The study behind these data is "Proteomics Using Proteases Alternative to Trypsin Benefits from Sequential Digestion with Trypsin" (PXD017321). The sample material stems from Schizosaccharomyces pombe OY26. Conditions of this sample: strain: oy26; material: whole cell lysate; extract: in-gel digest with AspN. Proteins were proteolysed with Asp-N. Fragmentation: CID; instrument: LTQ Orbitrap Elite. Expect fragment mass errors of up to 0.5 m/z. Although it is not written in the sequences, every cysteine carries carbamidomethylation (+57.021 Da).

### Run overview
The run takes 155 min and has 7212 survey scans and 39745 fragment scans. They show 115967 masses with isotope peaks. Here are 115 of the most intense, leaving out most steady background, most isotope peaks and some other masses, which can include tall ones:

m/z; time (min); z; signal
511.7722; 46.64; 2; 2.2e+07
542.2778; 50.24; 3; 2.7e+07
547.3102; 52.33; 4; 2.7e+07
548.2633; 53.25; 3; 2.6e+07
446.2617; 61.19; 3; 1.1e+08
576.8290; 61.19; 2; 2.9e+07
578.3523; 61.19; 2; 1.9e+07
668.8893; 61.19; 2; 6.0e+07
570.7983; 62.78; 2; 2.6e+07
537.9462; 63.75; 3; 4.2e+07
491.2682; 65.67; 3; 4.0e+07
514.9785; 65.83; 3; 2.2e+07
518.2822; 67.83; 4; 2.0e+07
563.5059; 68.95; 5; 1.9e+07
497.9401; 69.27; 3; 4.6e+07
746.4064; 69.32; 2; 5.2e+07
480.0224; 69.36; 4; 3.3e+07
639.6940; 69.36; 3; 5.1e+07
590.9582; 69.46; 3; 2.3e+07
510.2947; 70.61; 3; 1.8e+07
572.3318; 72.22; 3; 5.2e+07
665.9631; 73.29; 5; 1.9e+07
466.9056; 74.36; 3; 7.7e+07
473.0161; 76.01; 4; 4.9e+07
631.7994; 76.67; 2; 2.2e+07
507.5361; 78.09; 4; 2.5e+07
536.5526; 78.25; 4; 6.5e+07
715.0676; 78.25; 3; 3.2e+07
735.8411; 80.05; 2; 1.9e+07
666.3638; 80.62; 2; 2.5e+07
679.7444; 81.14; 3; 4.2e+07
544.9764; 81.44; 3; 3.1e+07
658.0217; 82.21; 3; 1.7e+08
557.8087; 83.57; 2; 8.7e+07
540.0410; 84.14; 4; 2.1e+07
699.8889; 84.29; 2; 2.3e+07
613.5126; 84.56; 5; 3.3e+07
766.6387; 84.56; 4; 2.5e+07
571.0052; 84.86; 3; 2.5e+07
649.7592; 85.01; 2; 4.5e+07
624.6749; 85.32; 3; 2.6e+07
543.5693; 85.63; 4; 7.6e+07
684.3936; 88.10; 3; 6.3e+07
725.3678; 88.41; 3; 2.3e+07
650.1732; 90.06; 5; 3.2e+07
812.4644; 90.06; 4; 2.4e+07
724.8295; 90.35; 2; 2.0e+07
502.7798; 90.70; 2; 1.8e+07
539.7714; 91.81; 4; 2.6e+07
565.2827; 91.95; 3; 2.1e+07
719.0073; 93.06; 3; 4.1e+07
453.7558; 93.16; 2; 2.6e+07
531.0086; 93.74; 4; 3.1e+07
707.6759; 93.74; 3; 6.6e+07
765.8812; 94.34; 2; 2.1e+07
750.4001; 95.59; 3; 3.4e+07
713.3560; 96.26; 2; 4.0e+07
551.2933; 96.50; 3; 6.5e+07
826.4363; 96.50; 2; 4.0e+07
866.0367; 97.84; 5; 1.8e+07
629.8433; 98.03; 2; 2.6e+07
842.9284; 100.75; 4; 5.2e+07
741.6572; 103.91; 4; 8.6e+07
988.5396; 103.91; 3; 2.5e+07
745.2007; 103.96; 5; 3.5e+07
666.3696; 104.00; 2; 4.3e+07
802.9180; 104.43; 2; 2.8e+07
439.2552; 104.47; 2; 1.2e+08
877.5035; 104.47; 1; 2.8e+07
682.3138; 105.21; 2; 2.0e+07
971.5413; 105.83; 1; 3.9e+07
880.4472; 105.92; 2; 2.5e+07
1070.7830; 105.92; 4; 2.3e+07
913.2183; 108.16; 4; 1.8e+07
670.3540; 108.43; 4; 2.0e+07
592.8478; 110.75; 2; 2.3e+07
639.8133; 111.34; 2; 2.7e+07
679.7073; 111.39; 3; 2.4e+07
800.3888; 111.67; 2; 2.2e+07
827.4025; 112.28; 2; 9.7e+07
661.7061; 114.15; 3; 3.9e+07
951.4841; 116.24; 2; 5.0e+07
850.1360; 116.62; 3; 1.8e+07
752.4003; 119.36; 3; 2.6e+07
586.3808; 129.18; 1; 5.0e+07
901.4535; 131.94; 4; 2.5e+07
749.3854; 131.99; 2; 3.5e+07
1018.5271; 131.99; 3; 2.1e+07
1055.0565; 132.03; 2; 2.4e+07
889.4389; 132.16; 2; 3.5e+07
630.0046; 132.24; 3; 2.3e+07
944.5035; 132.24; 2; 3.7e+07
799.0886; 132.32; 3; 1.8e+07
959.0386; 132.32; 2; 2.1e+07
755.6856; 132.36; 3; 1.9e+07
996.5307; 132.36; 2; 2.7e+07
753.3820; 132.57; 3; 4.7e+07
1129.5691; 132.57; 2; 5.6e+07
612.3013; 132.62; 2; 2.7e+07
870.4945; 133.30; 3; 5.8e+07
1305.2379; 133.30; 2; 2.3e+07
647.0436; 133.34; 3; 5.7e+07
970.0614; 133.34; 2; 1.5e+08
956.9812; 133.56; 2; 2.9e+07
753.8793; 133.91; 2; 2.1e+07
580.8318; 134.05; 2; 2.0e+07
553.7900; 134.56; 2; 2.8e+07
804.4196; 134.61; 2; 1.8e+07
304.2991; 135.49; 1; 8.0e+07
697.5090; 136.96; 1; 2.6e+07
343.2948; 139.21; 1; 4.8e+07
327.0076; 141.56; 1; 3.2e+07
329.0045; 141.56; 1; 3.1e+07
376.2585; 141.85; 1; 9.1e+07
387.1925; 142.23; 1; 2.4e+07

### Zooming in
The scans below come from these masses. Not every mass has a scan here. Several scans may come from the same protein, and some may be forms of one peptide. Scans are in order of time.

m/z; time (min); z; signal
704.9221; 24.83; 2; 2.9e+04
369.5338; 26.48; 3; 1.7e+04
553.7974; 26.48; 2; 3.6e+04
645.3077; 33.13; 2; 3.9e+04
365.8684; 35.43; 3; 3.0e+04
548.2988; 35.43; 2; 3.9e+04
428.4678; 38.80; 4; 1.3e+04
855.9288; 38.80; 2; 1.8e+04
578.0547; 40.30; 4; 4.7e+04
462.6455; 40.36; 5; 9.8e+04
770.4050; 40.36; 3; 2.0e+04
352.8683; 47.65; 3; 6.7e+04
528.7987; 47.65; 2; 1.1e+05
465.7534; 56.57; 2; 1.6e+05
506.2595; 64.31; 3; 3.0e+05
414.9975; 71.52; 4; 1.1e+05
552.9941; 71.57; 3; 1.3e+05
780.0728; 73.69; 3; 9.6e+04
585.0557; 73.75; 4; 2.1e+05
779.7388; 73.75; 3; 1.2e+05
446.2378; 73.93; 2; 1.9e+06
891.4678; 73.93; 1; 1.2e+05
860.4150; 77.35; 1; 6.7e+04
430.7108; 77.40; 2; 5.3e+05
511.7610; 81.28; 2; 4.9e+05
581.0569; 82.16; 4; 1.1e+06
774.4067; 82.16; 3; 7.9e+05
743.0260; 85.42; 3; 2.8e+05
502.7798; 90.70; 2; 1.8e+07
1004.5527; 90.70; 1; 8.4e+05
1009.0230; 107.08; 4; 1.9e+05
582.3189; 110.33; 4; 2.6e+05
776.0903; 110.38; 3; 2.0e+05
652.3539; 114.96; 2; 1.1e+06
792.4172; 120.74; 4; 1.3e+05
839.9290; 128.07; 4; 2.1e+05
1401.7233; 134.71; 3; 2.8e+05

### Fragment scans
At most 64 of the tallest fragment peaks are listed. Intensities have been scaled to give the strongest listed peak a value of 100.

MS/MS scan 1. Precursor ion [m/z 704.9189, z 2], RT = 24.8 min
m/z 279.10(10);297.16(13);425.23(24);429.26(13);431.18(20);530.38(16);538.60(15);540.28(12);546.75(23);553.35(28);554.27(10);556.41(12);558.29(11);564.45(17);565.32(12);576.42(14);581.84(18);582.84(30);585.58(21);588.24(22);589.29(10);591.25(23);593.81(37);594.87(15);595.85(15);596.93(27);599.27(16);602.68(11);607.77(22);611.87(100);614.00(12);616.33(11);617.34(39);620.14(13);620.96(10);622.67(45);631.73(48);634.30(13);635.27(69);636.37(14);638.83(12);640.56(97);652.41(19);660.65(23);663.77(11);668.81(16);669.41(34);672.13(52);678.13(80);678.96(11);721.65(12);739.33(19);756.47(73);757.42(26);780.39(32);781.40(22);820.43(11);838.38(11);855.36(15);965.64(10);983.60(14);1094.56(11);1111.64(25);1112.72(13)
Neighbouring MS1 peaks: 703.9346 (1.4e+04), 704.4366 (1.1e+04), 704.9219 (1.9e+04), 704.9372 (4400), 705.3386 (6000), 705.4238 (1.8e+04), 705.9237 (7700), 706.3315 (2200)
Identified fragments: no ion series assigned
Potential peptides: no reliable match

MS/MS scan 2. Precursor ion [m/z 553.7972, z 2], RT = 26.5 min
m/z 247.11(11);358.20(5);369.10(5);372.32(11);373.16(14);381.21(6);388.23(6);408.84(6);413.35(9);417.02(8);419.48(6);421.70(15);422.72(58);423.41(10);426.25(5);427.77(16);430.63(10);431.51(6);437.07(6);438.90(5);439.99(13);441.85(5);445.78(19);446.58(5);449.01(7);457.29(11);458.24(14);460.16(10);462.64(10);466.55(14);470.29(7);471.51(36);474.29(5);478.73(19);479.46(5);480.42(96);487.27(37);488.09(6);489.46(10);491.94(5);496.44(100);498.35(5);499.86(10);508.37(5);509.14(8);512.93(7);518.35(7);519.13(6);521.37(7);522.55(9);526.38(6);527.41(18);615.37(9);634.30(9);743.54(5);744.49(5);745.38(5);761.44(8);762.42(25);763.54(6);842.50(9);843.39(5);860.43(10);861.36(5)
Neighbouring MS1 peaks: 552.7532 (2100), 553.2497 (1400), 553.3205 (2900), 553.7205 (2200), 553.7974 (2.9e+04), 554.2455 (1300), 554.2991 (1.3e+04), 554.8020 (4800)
Identified fragments:
| m/z | ion |
|---|---|
| 247.11 | y2 |
| 445.78 | y7^2 |
| 457.29 | y4-NH3 |
| 474.29 | y4 |
| 480.42 | b8^2 |
| 487.27 | y8-H2O^2 |
| 496.44 | y8^2 |
| 615.37 | b5-H2O |
| 634.30 | y5 |
| 761.44 | b6 |
| 762.42 | y6 |
| 763.54 | y6 M+1 |
| 842.50 | b7-H2O |
| 860.43 | b7 |
| 861.36 | b7 M+1 |
Potential peptides:
* DTKKCKVVE (confidence 0.99)
Protein: N-terminal acetyltransferase A complex subunit nat1 (nat1, O74985)

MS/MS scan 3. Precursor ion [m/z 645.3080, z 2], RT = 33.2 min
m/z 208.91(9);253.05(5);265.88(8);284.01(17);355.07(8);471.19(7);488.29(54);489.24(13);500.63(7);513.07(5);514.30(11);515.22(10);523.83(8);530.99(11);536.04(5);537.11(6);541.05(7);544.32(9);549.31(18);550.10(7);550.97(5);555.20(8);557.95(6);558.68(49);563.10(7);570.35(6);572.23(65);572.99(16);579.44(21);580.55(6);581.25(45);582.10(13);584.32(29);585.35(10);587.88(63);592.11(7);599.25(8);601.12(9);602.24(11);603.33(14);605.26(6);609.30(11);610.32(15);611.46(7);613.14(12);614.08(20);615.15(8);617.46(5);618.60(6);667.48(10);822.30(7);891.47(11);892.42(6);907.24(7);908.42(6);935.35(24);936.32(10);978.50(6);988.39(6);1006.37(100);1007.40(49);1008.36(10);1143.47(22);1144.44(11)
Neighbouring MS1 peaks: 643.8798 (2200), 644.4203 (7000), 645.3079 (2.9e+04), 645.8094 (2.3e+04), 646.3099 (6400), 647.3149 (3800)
Identified fragments:
| m/z | ion |
|---|---|
| 284.01 | y2 |
| 355.07 | y3 |
| 500.63 | y9^2 |
| 537.11 | y5-H2O |
| 544.32 | y10^2 |
| 555.20 | y5 |
| 572.23 | b11^2 |
| 587.88 | y11^2 |
| 822.30 | b8 |
| 935.35 | b9 |
| 936.32 | b9 M+1 |
| 978.50 | a10 |
| 988.39 | b10-H2O |
| 1006.37 | b10 |
| 1007.40 | b10 M+1 |
| 1143.47 | b11 |
| 1144.44 | b11 M+1 |
Potential peptides:
* DSSSTRTSLAHQ (confidence 0.99)
Protein: SH3 domain-containing protein C23A1.17 (SPAC23A1.17, O42854)

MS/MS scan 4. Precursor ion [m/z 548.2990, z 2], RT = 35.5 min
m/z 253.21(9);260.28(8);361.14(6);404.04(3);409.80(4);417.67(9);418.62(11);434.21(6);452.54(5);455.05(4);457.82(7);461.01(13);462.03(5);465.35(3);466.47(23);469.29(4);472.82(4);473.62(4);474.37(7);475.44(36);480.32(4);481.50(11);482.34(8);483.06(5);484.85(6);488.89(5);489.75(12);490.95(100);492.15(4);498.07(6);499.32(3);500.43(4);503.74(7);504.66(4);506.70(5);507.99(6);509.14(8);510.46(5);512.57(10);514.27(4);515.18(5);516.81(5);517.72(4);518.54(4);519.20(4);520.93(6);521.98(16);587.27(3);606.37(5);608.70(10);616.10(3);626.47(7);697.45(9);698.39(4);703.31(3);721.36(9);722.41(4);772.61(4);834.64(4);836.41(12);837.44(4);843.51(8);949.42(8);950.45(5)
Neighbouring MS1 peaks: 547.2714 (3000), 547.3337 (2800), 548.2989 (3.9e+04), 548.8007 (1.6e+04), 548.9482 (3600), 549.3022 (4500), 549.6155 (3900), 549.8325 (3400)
Identified fragments:
| m/z | ion |
|---|---|
| 253.21 | b2 |
| 260.28 | y2 |
| 475.44 | b8^2 |
| 480.32 | b4 |
| 490.95 | y8^2 |
| 703.31 | b6-H2O |
| 721.36 | b6 |
| 722.41 | b6 M+1 |
| 772.61 | y6 |
| 836.41 | b7 |
| 837.44 | b7 M+1 |
| 843.51 | y7 |
| 949.42 | b8 |
| 950.45 | b8 M+1 |
Potential peptides:
* DHARKLDLQ (confidence 0.99)
Protein: N-terminal acetyltransferase A complex subunit nat1 (nat1, O74985)

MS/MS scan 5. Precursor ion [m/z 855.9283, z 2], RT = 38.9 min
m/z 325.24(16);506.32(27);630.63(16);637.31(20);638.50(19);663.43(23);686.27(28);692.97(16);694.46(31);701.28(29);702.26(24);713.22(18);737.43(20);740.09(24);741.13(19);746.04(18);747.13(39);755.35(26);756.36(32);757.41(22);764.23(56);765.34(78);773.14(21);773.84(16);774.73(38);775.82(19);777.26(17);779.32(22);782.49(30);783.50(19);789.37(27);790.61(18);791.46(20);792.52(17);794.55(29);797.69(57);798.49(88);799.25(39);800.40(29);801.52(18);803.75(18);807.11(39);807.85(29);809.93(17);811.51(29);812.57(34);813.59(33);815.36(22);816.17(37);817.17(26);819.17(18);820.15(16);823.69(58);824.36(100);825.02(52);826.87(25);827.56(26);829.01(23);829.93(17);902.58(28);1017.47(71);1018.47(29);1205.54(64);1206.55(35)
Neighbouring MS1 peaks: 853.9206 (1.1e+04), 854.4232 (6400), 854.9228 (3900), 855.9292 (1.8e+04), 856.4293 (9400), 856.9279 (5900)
Identified fragments:
| m/z | ion |
|---|---|
| 506.32 | y4 |
| 637.31 | y5 |
| 686.27 | b6 |
| 694.46 | y6 |
| 755.35 | b7-H2O |
| 765.34 | b14^2 |
| 791.46 | y7-H2O |
| 798.49 | y14^2 |
| 902.58 | b8 |
| 1017.47 | b9 |
| 1018.47 | b9 M+1 |
| 1205.54 | b11 |
| 1206.55 | b11 M+1 |
Potential peptides:
* DKSRAKSEDGMPVKY (confidence 0.99)
Protein: N-terminal acetyltransferase A complex subunit nat1 (nat1, O74985)

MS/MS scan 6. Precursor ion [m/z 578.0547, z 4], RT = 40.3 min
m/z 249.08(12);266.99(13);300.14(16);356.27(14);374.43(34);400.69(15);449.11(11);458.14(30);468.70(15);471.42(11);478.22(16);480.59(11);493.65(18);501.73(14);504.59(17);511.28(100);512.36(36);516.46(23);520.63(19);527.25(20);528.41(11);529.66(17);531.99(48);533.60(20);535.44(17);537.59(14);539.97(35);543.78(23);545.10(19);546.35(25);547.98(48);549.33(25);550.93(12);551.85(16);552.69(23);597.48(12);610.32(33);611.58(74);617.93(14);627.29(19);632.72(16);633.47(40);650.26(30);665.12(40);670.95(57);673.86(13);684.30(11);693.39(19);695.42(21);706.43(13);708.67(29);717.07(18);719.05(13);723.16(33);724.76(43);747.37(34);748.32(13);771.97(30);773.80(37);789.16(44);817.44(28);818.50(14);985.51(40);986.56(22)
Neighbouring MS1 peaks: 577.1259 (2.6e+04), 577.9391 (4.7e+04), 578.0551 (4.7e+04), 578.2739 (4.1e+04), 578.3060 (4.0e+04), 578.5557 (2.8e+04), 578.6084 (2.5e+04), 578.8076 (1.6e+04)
Identified fragments:
| m/z | ion |
|---|---|
| 300.14 | b3 |
| 531.99 | y5 |
| 543.78 | y11^2 |
| 670.95 | y19^3 |
| 706.43 | y7 |
| 723.16 | y14^2 |
Potential peptides:
* DALIVKKPETQAHATSSPAHAH (confidence 0.99)
Protein: Cytochrome b-c1 complex subunit 7 (qcr7, O74533)

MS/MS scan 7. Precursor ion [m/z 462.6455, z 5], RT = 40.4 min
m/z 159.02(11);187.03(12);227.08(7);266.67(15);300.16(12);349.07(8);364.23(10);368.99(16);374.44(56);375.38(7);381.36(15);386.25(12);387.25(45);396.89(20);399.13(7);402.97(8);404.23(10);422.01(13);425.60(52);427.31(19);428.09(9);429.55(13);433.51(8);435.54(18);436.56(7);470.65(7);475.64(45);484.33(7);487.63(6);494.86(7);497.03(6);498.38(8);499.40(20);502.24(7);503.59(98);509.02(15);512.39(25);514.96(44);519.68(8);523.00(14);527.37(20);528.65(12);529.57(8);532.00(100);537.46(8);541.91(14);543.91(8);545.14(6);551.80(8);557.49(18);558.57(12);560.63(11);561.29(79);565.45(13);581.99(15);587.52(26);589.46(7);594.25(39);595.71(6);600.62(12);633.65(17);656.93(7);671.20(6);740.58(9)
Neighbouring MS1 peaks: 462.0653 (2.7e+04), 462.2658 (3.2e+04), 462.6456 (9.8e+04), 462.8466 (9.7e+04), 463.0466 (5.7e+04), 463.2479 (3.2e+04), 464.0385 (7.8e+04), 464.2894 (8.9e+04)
Identified fragments:
| m/z | ion |
|---|---|
| 187.03 | b2 |
| 227.08 | y2 |
| 300.16 | b3 |
| 364.23 | y3 |
| 512.39 | b5 |
| 514.96 | y15^3 |
| 543.91 | y11^2 |
| 557.49 | y16^3 |
Potential peptides:
* DALIVKKPETQAHATSSPAHAH (confidence 0.99)
Protein: Cytochrome b-c1 complex subunit 7 (qcr7, O74533)

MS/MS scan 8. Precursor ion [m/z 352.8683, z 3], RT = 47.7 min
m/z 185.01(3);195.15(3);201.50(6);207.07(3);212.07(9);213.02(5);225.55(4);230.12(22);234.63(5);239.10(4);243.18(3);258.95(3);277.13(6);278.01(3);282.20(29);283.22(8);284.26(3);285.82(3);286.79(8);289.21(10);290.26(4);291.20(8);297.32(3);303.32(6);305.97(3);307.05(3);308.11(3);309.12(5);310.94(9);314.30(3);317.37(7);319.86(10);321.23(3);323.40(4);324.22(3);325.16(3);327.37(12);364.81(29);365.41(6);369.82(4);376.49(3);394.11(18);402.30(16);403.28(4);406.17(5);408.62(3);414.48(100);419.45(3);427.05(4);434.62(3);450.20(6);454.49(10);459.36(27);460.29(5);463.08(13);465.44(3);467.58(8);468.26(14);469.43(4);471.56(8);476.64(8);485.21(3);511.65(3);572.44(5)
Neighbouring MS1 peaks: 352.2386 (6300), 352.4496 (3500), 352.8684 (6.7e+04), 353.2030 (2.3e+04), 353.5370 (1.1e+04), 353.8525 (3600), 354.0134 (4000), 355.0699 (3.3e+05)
Identified fragments:
| m/z | ion |
|---|---|
| 212.07 | b2-H2O |
| 230.12 | b2 |
| 286.79 | y5^2 |
| 289.21 | y2 |
| 364.81 | y6^2 |
| 402.30 | y3 |
| 403.28 | y3 M+1 |
| 414.48 | y7^2 |
| 459.36 | y4 |
| 460.29 | y4 M+1 |
| 463.08 | b8^2 |
| 471.56 | y8^2 |
| 485.21 | b4 |
| 572.44 | y5 |
Potential peptides:
* DNVRLGLRN (confidence 0.99)
Protein: N-terminal acetyltransferase A complex subunit nat1 (nat1, O74985)

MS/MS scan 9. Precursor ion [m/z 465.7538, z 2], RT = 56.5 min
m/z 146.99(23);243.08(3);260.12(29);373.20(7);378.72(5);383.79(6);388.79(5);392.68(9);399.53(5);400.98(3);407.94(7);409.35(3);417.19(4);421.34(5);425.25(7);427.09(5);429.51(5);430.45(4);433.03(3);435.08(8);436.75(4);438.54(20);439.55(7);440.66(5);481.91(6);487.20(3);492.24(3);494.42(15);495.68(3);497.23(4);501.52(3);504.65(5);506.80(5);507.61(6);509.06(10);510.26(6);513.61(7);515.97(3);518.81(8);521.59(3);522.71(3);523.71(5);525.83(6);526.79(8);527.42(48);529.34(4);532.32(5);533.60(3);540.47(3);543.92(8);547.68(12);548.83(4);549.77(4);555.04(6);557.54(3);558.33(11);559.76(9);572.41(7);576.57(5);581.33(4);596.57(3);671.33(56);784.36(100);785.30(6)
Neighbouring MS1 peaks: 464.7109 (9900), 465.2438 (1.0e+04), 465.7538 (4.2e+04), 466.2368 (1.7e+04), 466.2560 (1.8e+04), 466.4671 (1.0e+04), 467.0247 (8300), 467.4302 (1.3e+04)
Identified fragments:
| m/z | ion |
|---|---|
| 146.99 | y1 |
| 243.08 | y2-NH3 |
| 260.12 | y2 |
| 392.68 | b7^2 |
| 487.20 | b4 |
| 558.33 | y5 |
| 671.33 | b6 |
| 784.36 | b7 |
| 785.30 | b7 M+1 |
Potential peptides:
* DTRNALLQ (confidence 0.99)
Protein: N-terminal acetyltransferase A complex subunit nat1 (nat1, O74985)

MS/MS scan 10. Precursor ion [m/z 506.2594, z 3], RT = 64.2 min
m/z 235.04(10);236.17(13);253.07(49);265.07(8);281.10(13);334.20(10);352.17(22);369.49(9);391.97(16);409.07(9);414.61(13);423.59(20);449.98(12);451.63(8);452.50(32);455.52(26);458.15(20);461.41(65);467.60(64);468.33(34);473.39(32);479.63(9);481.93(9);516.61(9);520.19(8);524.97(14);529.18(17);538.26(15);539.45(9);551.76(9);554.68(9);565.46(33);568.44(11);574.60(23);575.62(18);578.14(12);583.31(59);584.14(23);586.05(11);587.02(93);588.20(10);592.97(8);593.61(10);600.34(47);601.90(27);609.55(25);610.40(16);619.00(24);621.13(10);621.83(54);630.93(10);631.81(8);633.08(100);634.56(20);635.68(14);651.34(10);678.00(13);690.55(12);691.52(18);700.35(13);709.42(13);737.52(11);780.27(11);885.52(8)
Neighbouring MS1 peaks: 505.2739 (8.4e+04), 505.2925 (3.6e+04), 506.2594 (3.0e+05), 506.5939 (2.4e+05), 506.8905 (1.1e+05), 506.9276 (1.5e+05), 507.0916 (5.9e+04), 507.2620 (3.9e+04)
Identified fragments:
| m/z | ion |
|---|---|
| 253.07 | b2 |
| 281.10 | y2 |
| 334.20 | b3-H2O |
| 352.17 | b3 |
| 369.49 | y6^2 |
| 409.07 | b4 or y3 |
| 467.60 | b12^3 |
| 468.33 | y12^3 |
| 520.19 | b5-H2O or y4-H2O |
| 538.26 | y4 or b5 |
| 554.68 | y9^2 or b10^2 |
| 583.31 | y10^2 |
| 619.00 | b11^2 |
| 633.08 | y11^2 |
| 651.34 | b6 |
| 700.35 | b12^2 |
| 737.52 | y6 |
| 780.27 | b7 |
Potential peptides:
* DHVGELEKAEKYV (confidence 0.99)
Protein: N-terminal acetyltransferase A complex subunit nat1 (nat1, O74985)

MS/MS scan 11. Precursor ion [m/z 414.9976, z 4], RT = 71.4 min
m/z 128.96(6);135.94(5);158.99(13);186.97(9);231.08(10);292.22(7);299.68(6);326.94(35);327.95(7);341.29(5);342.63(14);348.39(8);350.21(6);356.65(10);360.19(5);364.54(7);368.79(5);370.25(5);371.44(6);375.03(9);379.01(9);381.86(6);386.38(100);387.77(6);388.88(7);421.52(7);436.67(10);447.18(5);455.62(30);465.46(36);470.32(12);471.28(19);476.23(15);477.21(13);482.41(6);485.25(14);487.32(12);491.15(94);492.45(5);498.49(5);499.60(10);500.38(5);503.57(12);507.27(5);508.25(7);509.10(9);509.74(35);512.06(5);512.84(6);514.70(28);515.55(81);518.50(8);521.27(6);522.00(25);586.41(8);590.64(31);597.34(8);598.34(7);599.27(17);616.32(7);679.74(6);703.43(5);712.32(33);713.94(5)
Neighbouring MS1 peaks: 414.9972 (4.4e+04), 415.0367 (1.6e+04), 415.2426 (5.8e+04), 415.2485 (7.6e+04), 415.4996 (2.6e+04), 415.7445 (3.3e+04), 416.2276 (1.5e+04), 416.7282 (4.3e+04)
Identified fragments:
| m/z | ion |
|---|---|
| 135.94 | imm(Y) |
| 158.99 | a2 |
| 186.97 | b2 |
| 231.08 | y2 |
| 341.29 | y3-H2O |
| 350.21 | b3 |
| 465.46 | y8^2 |
| 487.32 | y4 |
| 491.15 | y12^3 |
| 509.74 | b13^3 |
| 522.00 | y9^2 |
| 590.64 | y10^2 |
| 597.34 | b5-H2O |
| 616.32 | y5 |
| 713.94 | b12^2 |
Potential peptides:
* DAYKHLLSIEKKVL (confidence 0.99)
Protein: N-terminal acetyltransferase A complex subunit nat1 (nat1, O74985)

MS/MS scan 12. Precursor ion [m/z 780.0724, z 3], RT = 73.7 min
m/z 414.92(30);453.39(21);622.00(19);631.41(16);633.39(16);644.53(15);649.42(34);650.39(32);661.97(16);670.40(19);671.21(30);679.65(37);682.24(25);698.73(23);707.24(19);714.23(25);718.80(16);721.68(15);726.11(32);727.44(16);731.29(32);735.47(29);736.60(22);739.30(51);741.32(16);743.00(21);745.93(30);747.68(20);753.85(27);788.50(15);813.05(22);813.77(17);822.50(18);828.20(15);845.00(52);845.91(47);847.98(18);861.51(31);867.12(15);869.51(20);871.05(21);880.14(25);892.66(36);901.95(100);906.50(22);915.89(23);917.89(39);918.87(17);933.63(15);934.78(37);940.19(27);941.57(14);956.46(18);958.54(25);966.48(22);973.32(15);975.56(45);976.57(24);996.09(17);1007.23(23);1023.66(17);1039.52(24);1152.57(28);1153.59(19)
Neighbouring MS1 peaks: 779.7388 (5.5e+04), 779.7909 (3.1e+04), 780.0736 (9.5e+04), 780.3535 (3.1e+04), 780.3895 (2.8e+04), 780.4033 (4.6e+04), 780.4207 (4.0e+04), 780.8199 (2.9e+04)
Identified fragments:
| m/z | ion |
|---|---|
| 633.39 | y11^2 |
| 649.42 | b5 |
| 735.47 | y6 |
| 739.30 | y13^2 |
| 788.50 | y14^2 |
| 822.50 | y7 |
| 845.00 | y15^2 |
| 861.51 | b7 |
| 901.95 | y16^2 or b16-H2O^2 |
| 958.54 | b8-NH3 |
| 975.56 | b8 |
| 976.57 | b8 M+1 |
| 1152.57 | y10 |
| 1153.59 | y10 M+1 |
Potential peptides:
* DEYKIIVNPINSESAM(+15.99)KKIE at M+1 (confidence 0.98)
Protein: Large ribosomal subunit protein uL23A (rpl2501, Q10330) (or a close relative)

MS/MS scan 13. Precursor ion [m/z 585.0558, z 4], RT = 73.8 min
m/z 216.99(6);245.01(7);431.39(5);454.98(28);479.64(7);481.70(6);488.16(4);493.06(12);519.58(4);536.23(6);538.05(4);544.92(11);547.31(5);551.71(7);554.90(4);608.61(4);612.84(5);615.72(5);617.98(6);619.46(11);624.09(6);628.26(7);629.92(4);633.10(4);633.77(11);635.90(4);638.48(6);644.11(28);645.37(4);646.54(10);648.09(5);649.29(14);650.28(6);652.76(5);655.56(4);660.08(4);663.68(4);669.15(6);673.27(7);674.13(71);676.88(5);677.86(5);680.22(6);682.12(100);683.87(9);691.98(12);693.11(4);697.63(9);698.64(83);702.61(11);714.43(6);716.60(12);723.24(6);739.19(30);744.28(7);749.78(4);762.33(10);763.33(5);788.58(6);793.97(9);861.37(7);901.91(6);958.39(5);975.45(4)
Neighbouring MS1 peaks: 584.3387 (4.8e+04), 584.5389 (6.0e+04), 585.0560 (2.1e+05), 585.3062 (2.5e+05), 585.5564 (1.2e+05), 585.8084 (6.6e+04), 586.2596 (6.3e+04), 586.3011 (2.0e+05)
Identified fragments:
| m/z | ion |
|---|---|
| 216.99 | a2 |
| 245.01 | b2 |
| 454.98 | y12^3 |
| 493.06 | y13^3 |
| 536.23 | b4 |
| 633.77 | y11^2 |
| 644.11 | y17^3 |
| 649.29 | b5 |
| 682.12 | y12^2 |
| 698.64 | y18^3 |
| 739.19 | y13^2 |
| 762.33 | b6 |
| 763.33 | b6 M+1 |
| 788.58 | y14^2 |
| 861.37 | b7 |
| 958.39 | b8-NH3 |
| 975.45 | b8 |
Potential peptides:
* DEYKIIVNPINSESAM(+15.99)KKIE (confidence 0.99)
Protein: Large ribosomal subunit protein uL23A (rpl2501, Q10330) (or a close relative)

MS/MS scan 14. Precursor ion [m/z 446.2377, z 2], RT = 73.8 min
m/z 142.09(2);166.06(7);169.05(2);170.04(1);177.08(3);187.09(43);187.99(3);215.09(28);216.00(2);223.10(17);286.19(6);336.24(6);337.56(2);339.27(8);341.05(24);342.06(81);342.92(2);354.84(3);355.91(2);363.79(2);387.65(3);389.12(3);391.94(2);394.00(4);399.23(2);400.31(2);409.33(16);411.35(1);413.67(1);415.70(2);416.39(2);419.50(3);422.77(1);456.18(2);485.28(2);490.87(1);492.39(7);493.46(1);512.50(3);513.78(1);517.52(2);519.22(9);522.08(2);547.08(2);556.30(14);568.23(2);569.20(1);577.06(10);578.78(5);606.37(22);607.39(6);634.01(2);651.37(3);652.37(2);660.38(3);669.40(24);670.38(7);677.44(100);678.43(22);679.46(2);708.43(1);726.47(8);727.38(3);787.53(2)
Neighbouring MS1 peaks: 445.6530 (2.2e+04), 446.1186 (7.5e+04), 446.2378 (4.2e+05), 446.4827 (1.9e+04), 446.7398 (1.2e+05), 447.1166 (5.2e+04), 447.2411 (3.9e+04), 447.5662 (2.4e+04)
Identified fragments:
| m/z | ion |
|---|---|
| 166.06 | y1 |
| 187.09 | a2 |
| 215.09 | b2 |
| 223.10 | y2 |
| 286.19 | b3 |
| 336.24 | y3 |
| 339.27 | y6^2 |
| 400.31 | b4 |
| 492.39 | y4 |
| 493.46 | y4 M+1 |
| 556.30 | b5 |
| 606.37 | y5 |
| 607.39 | y5 M+1 |
| 651.37 | b6-H2O |
| 660.38 | y6-NH3 |
| 669.40 | b6 |
| 670.38 | b6 M+1 |
| 677.44 | y6 |
| 678.43 | y6 M+1 |
| 726.47 | b7 |
| 727.38 | b7 M+1 |
Potential peptides:
* DVANRIGF (confidence 0.99)
Protein: Large ribosomal subunit protein uL23A (rpl2501, Q10330) (or a close relative)

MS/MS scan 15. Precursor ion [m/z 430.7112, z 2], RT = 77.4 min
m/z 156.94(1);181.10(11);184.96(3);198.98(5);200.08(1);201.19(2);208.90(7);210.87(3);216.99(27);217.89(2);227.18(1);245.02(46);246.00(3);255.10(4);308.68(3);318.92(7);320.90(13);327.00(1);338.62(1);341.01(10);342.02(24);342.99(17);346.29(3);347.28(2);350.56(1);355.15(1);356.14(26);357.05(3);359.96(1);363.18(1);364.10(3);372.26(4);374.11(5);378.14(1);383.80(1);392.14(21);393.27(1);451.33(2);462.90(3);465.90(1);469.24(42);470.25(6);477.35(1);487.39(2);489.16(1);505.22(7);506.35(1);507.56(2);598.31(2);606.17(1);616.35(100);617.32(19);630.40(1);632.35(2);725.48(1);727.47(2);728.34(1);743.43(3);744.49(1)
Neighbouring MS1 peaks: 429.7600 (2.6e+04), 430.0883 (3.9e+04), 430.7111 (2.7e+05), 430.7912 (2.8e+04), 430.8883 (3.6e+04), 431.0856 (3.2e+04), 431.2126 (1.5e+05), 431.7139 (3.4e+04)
Identified fragments:
| m/z | ion |
|---|---|
| 216.99 | a2 |
| 245.02 | b2 |
| 255.10 | y2 |
| 308.68 | y5^2 |
| 356.14 | y3 |
| 357.05 | y3 M+1 |
| 364.10 | a3 |
| 374.11 | b3-H2O |
| 392.14 | b3 |
| 393.27 | b3 M+1 |
| 451.33 | y4-H2O |
| 469.24 | y4 |
| 470.25 | y4 M+1 |
| 505.22 | b4 |
| 506.35 | b4 M+1 |
| 598.31 | y5-H2O |
| 616.35 | y5 |
| 617.32 | y5 M+1 |
| 743.43 | b6 |
| 744.49 | b6 M+1 |
Potential peptides:
* DEFLTHV (confidence 0.99)
Protein: N-terminal acetyltransferase A complex subunit nat1 (nat1, O74985)

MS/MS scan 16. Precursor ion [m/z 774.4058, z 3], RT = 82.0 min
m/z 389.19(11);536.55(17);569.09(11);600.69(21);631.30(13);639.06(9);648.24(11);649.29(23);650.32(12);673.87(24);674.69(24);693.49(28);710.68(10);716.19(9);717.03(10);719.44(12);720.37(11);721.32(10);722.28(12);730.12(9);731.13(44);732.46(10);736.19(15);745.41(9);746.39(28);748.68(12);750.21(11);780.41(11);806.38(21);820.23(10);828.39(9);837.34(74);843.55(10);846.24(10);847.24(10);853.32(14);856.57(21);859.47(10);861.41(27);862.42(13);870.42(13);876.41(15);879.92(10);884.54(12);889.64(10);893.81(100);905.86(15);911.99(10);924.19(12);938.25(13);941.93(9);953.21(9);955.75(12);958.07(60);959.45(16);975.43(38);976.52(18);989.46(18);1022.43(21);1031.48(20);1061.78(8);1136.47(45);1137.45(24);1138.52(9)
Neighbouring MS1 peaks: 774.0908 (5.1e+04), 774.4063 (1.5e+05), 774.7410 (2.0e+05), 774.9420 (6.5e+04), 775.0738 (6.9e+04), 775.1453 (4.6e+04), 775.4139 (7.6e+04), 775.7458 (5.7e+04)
Relative to scan 13, this peptide measures about 16.00 Da lighter. Shared peaks include that scan's b5, b7 and b8. Shifted by that mass, divided by the ion's charge: that scan's y12^2 to 673.87, y13^2 to 731.13, y14^2 to 780.41.
Identified fragments:
| m/z | ion |
|---|---|
| 389.19 | y3 |
| 631.30 | b5-H2O or y5-NH3 |
| 648.24 | y5 |
| 649.29 | b5 |
| 673.87 | y12^2 |
| 719.44 | y6 |
| 731.13 | y13^2 |
| 780.41 | y14^2 |
| 806.38 | y7 |
| 837.34 | b15^2 or y15^2 |
| 861.41 | b7 |
| 862.42 | b7 M+1 |
| 893.81 | y16^2 or b16-H2O^2 |
| 975.43 | b8 |
| 976.52 | b8 M+1 |
| 1022.43 | y9 |
| 1031.48 | b18^2 |
| 1136.47 | y10 |
| 1137.45 | y10 M+1 |
Potential peptides:
* DEYKIIVNPINSESAMKKIE (confidence 0.99)
Protein: Large ribosomal subunit protein uL23A (rpl2501, Q10330) (or a close relative)

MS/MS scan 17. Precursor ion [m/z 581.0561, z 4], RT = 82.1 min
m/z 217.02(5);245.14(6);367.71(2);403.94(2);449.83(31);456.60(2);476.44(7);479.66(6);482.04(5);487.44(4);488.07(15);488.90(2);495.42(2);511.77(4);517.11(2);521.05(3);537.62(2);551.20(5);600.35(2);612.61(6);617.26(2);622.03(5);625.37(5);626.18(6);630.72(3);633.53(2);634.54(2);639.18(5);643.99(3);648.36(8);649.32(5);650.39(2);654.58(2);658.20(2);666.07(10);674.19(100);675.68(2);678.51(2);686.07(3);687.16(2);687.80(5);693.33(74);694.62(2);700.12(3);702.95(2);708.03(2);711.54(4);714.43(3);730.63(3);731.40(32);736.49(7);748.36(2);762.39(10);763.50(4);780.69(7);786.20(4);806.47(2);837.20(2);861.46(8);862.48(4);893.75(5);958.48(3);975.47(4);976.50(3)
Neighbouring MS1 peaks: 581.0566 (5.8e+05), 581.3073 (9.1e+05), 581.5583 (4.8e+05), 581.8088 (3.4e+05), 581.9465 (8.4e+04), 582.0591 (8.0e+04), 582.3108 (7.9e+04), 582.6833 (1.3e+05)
Same neutral mass as scan 16, in a different charge state and at about the same time. Shared peaks include scan 16's b7, b8, y5, y7 and y12^2.
Identified fragments:
| m/z | ion |
|---|---|
| 245.14 | b2 |
| 449.83 | y12^3 |
| 488.07 | b8^2 or y13^3 |
| 511.77 | y9^2 |
| 625.37 | y11^2 |
| 648.36 | y5 |
| 674.19 | y12^2 |
| 693.33 | y18^3 |
| 762.39 | b6 |
| 763.50 | b6 M+1 |
| 806.47 | y7 |
| 861.46 | b7 |
| 862.48 | b7 M+1 |
| 975.47 | b8 |
| 976.50 | b8 M+1 |
Potential peptides:
* DEYKIIVNPINSESAMKKIE (confidence 0.99)
Protein: Large ribosomal subunit protein uL23A (rpl2501, Q10330) (or a close relative)

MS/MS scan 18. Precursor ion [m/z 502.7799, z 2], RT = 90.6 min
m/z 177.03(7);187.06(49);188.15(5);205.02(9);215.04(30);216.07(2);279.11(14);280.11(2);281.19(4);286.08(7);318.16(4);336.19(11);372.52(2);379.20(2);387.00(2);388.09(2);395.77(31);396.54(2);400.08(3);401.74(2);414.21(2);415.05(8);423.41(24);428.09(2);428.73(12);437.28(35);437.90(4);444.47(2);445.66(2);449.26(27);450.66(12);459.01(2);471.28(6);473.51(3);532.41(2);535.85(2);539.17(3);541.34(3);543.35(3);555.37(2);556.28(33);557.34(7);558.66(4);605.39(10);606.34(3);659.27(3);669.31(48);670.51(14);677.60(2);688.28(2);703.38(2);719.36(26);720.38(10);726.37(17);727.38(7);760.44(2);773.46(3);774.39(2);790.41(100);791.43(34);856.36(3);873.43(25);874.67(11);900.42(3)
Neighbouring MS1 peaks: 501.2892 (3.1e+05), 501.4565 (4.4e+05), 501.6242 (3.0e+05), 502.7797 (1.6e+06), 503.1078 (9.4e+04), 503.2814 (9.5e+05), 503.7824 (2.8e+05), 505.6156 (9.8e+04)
Against scan 14, the neutral mass is about 113.08 Da heavier. Shared peaks include that scan's b2, b3, b4, b5, b6 and b7. Shifted by that mass: scan 14's y1 to 279.11 (y2 here), y2 to 336.19 (y3 here), y3 to 449.26 (y4 here), y4 to 605.39 (y5 here), y5 to 719.36 (y6 here).
Identified fragments:
| m/z | ion |
|---|---|
| 187.06 | a2 |
| 215.04 | b2 |
| 279.11 | y2 |
| 286.08 | b3 |
| 318.16 | y3-H2O |
| 336.19 | y3 |
| 395.77 | y7^2 |
| 400.08 | b4 |
| 437.28 | b8^2 |
| 449.26 | y4 |
| 539.17 | b5-NH3 |
| 556.28 | b5 |
| 557.34 | b5 M+1 |
| 605.39 | y5 |
| 606.34 | y5 M+1 |
| 669.31 | b6 |
| 670.51 | b6 M+1 |
| 719.36 | y6 |
| 720.38 | y6 M+1 |
| 726.37 | b7 |
| 727.38 | b7 M+1 |
| 773.46 | y7-NH3 |
| 774.39 | y7-NH3 M+1 |
| 790.41 | y7 |
| 791.43 | y7 M+1 |
| 856.36 | b8-NH3 |
| 873.43 | b8 |
Potential peptides:
* DVANRIGFL (confidence 0.99)
Protein: Large ribosomal subunit protein uL23A (rpl2501, Q10330) (or a close relative)

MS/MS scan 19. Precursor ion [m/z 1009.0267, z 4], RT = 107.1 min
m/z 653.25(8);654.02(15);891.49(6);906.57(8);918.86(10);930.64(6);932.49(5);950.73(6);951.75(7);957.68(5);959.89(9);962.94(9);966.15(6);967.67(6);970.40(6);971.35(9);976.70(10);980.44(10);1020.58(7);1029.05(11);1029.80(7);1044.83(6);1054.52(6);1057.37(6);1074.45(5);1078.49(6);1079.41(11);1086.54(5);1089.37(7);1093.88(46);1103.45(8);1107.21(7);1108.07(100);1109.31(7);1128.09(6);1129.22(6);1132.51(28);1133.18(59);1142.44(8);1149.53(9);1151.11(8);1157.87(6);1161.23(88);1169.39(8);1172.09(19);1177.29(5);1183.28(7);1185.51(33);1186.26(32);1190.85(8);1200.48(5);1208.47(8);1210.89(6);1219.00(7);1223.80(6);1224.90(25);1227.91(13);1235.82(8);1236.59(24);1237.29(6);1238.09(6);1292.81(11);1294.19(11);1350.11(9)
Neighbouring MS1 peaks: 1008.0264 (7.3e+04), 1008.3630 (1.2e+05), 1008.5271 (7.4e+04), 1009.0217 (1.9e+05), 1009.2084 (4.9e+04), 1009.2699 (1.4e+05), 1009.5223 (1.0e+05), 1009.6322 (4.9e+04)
Identified fragments:
| m/z | ion |
|---|---|
| 980.44 | y17^2 |
| 1029.05 | y18^2 |
| 1054.52 | y9 |
| 1086.54 | y19^2 |
| 1227.91 | b23-H2O^2 or y22-NH3^2 |
| 1236.59 | b23^2 or y22^2 |
| 1292.81 | y23^2 |
Potential peptides:
* DTASKYLEQAKVILGQNDPTVISTEKFYNSIKTQSN at M+2 (confidence 0.80)
* DTASKYLEQAKVILGQN(+0.98)DPTVISTEKFYNSIKTQSN at M+1 (confidence 0.05)
The 1 Da shift has two readings: isotope or deamidation.
Protein: N-terminal acetyltransferase A complex subunit nat1 (nat1, O74985)

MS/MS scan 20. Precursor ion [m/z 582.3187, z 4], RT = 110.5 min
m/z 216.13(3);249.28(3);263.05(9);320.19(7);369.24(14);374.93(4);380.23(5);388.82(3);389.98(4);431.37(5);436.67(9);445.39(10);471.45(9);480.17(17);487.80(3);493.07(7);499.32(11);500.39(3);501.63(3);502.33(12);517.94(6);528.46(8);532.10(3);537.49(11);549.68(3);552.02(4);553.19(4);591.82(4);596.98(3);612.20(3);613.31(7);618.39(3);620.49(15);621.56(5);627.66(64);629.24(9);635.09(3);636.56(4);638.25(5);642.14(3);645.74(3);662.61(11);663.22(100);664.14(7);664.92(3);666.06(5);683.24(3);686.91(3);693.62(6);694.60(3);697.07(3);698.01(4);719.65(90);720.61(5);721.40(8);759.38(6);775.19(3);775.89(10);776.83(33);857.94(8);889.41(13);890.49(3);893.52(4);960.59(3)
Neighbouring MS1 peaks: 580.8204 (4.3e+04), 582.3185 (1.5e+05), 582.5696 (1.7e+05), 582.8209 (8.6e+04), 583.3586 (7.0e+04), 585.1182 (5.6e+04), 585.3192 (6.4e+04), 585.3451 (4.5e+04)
Identified fragments:
| m/z | ion |
|---|---|
| 216.13 | a2 |
| 263.05 | y2-NH3 |
| 445.39 | b8^2 |
| 471.45 | y7^2 |
| 480.17 | y12^3 |
| 537.49 | b10^2 |
| 613.31 | b6 |
| 627.66 | y10^2 |
| 663.22 | y11^2 |
| 719.65 | y12^2 |
| 721.40 | b19^3 |
| 775.89 | y13^2 |
| 889.41 | b8 |
| 890.49 | b8 M+1 |
Potential peptides:
* DKNPSAYILAAQLYTRLKNF (confidence 0.99)
Protein: N-terminal acetyltransferase A complex subunit nat1 (nat1, O74985)

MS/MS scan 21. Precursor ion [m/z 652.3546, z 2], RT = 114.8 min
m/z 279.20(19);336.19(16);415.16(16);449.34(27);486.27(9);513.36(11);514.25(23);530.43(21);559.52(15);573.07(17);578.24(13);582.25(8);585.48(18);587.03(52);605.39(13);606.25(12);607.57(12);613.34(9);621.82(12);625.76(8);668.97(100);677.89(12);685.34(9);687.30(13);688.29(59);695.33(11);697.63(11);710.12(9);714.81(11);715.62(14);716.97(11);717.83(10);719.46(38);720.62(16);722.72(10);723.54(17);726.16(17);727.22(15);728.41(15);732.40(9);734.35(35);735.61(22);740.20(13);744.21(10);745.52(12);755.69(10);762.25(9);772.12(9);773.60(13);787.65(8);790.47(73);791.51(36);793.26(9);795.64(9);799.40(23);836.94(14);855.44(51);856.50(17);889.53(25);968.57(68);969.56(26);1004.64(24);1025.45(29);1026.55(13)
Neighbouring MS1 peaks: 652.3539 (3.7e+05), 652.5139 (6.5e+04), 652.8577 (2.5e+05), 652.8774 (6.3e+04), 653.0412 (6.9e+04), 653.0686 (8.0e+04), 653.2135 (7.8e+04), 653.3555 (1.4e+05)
Relative to scan 18, the neutral mass is about 299.15 Da heavier. Shared peaks include scan 18's y2, y3, y4, y5, y6 and y7. Moved by the same mass, divided by the ion's charge: that scan's b2 to 514.25 (b5 here), b5 to 855.44 (b8 here), b6 to 968.57 (b9 here), b8^2 to 587.03 (b11^2 here).
Identified fragments:
| m/z | ion |
|---|---|
| 279.20 | y2 |
| 336.19 | y3 |
| 415.16 | b4 |
| 449.34 | y4 |
| 486.27 | a5 |
| 514.25 | b5 |
| 559.52 | y10^2 |
| 587.03 | b11^2 |
| 605.39 | y5 |
| 719.46 | y6 |
| 720.62 | y6 M+1 |
| 790.47 | y7 |
| 791.51 | y7 M+1 |
| 855.44 | b8 |
| 856.50 | b8 M+1 |
| 889.53 | y8 |
| 968.57 | b9 |
| 969.56 | b9 M+1 |
| 1004.64 | y9 |
Potential peptides:
* DALDVANRIGFL (confidence 0.99)
Protein: Large ribosomal subunit protein uL23A (rpl2501, Q10330) (or a close relative)

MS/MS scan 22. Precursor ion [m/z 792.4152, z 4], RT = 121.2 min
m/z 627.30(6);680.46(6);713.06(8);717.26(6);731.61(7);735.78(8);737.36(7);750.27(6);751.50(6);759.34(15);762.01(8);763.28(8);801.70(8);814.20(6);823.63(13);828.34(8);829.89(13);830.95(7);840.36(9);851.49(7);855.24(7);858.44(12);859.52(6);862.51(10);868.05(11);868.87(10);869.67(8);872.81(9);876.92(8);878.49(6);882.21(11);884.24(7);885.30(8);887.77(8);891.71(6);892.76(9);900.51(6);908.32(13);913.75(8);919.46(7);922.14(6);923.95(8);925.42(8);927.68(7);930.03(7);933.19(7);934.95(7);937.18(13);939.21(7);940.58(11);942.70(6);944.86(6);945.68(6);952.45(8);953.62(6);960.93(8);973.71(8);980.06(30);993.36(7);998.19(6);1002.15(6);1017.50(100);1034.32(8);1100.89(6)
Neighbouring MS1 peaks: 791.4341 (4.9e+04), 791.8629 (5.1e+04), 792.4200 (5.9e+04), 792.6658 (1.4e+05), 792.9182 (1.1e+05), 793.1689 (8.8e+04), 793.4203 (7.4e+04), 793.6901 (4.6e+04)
Identified fragments:
| m/z | ion |
|---|---|
| 680.46 | y6 |
| 751.50 | y7 |
| 858.44 | y15^2 |
| 908.32 | y16^2 |
| 980.06 | y27^3 |
| 1017.50 | b28^3 |
| 1034.32 | b19^2 |
Potential peptides:
* DNPGVRANWSALAVAQFLRGEYASAYKIV (confidence 0.90)
Protein: N-terminal acetyltransferase A complex subunit nat1 (nat1, O74985)

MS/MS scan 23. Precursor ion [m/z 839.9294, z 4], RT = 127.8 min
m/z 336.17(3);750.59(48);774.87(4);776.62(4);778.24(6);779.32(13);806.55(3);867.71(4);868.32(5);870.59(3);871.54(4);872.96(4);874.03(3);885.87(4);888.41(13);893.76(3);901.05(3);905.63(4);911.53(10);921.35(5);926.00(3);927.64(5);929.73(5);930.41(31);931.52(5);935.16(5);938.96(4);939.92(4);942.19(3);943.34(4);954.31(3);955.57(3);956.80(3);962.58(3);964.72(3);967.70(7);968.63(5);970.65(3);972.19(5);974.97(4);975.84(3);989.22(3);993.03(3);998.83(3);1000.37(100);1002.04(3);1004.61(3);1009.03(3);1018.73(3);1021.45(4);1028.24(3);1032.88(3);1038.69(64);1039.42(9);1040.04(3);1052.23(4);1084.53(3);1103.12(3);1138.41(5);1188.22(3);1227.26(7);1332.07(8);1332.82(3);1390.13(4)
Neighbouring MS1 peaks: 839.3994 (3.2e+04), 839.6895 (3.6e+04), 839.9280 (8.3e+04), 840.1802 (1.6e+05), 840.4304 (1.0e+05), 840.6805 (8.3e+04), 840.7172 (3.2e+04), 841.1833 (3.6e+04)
Identified fragments:
| m/z | ion |
|---|---|
| 336.17 | y3 |
| 1038.69 | y28^3 |
| 1052.23 | y18^2 |
Potential peptides:
* DEDPLGENLVATSEPLKEAQKCLEKLLPYG (confidence 0.90)
Protein: N-terminal acetyltransferase A complex subunit nat1 (nat1, O74985)

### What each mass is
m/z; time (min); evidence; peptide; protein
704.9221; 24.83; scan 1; unknown; -
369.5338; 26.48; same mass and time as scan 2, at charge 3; DTKKCKVVE; nat1
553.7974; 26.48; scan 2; DTKKCKVVE; nat1
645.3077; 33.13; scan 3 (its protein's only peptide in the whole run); DSSSTRTSLAHQ; SPAC23A1.17 (rests on one peptide)
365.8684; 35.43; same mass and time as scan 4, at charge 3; DHARKLDLQ; nat1
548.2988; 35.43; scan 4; DHARKLDLQ; nat1
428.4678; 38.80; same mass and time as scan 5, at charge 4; DKSRAKSEDGMPVKY; nat1
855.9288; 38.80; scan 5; DKSRAKSEDGMPVKY; nat1
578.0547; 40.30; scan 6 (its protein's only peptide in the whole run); DALIVKKPETQAHATSSPAHAH; qcr7 (rests on one peptide)
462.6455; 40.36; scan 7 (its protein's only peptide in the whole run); DALIVKKPETQAHATSSPAHAH; qcr7 (rests on one peptide)
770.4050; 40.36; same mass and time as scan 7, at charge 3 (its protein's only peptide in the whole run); DALIVKKPETQAHATSSPAHAH; qcr7 (rests on one peptide)
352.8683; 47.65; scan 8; DNVRLGLRN; nat1
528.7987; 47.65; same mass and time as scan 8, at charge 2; DNVRLGLRN; nat1
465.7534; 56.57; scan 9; DTRNALLQ; nat1
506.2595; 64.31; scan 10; DHVGELEKAEKYV; nat1
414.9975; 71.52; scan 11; DAYKHLLSIEKKVL; nat1
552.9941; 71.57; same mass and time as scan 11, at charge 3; DAYKHLLSIEKKVL; nat1
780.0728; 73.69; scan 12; DEYKIIVNPINSESAM(+15.99)KKIE at M+1; rpl2501 (or a close relative)
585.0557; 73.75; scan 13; DEYKIIVNPINSESAM(+15.99)KKIE; rpl2501 (or a close relative)
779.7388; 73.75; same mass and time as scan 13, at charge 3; DEYKIIVNPINSESAM(+15.99)KKIE; rpl2501 (or a close relative)
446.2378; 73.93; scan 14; DVANRIGF; rpl2501 (or a close relative)
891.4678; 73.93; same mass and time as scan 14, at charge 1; DVANRIGF; rpl2501 (or a close relative)
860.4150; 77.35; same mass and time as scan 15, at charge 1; DEFLTHV; nat1
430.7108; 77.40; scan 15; DEFLTHV; nat1
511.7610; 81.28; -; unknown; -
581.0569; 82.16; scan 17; DEYKIIVNPINSESAMKKIE; rpl2501 (or a close relative)
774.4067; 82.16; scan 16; DEYKIIVNPINSESAMKKIE; rpl2501 (or a close relative)
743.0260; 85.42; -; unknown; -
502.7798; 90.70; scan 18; DVANRIGFL; rpl2501 (or a close relative)
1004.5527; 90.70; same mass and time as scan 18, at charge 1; DVANRIGFL; rpl2501 (or a close relative)
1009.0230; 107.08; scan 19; DTASKYLEQAKVILGQNDPTVISTEKFYNSIKTQSN at M+2 (uncertain); nat1
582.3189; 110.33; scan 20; DKNPSAYILAAQLYTRLKNF; nat1
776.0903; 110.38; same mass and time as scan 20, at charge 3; DKNPSAYILAAQLYTRLKNF; nat1
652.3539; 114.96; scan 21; DALDVANRIGFL; rpl2501 (or a close relative)
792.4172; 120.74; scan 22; DNPGVRANWSALAVAQFLRGEYASAYKIV; nat1
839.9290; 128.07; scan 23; DEDPLGENLVATSEPLKEAQKCLEKLLPYG; nat1
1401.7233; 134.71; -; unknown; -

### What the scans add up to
- Scans 2, 4, 5, 8, 9, 10, 11, 15, 19, 20, 22 and 23: 12 peptides of N-terminal acetyltransferase A complex subunit nat1 (nat1, O74985). These scans cover residues 65-73, 133-169, 206-219, 309-315, 340-348, 391-403, 438-446 and 629-729 of its 729 residues.
- Scans 12, 13, 14, 16, 17, 18 and 21: 4 peptides of Large ribosomal subunit protein uL23A (rpl2501, Q10330). These scans cover residues 57-76 and 130-141 of its 141 residues. Each could also come from a close relative.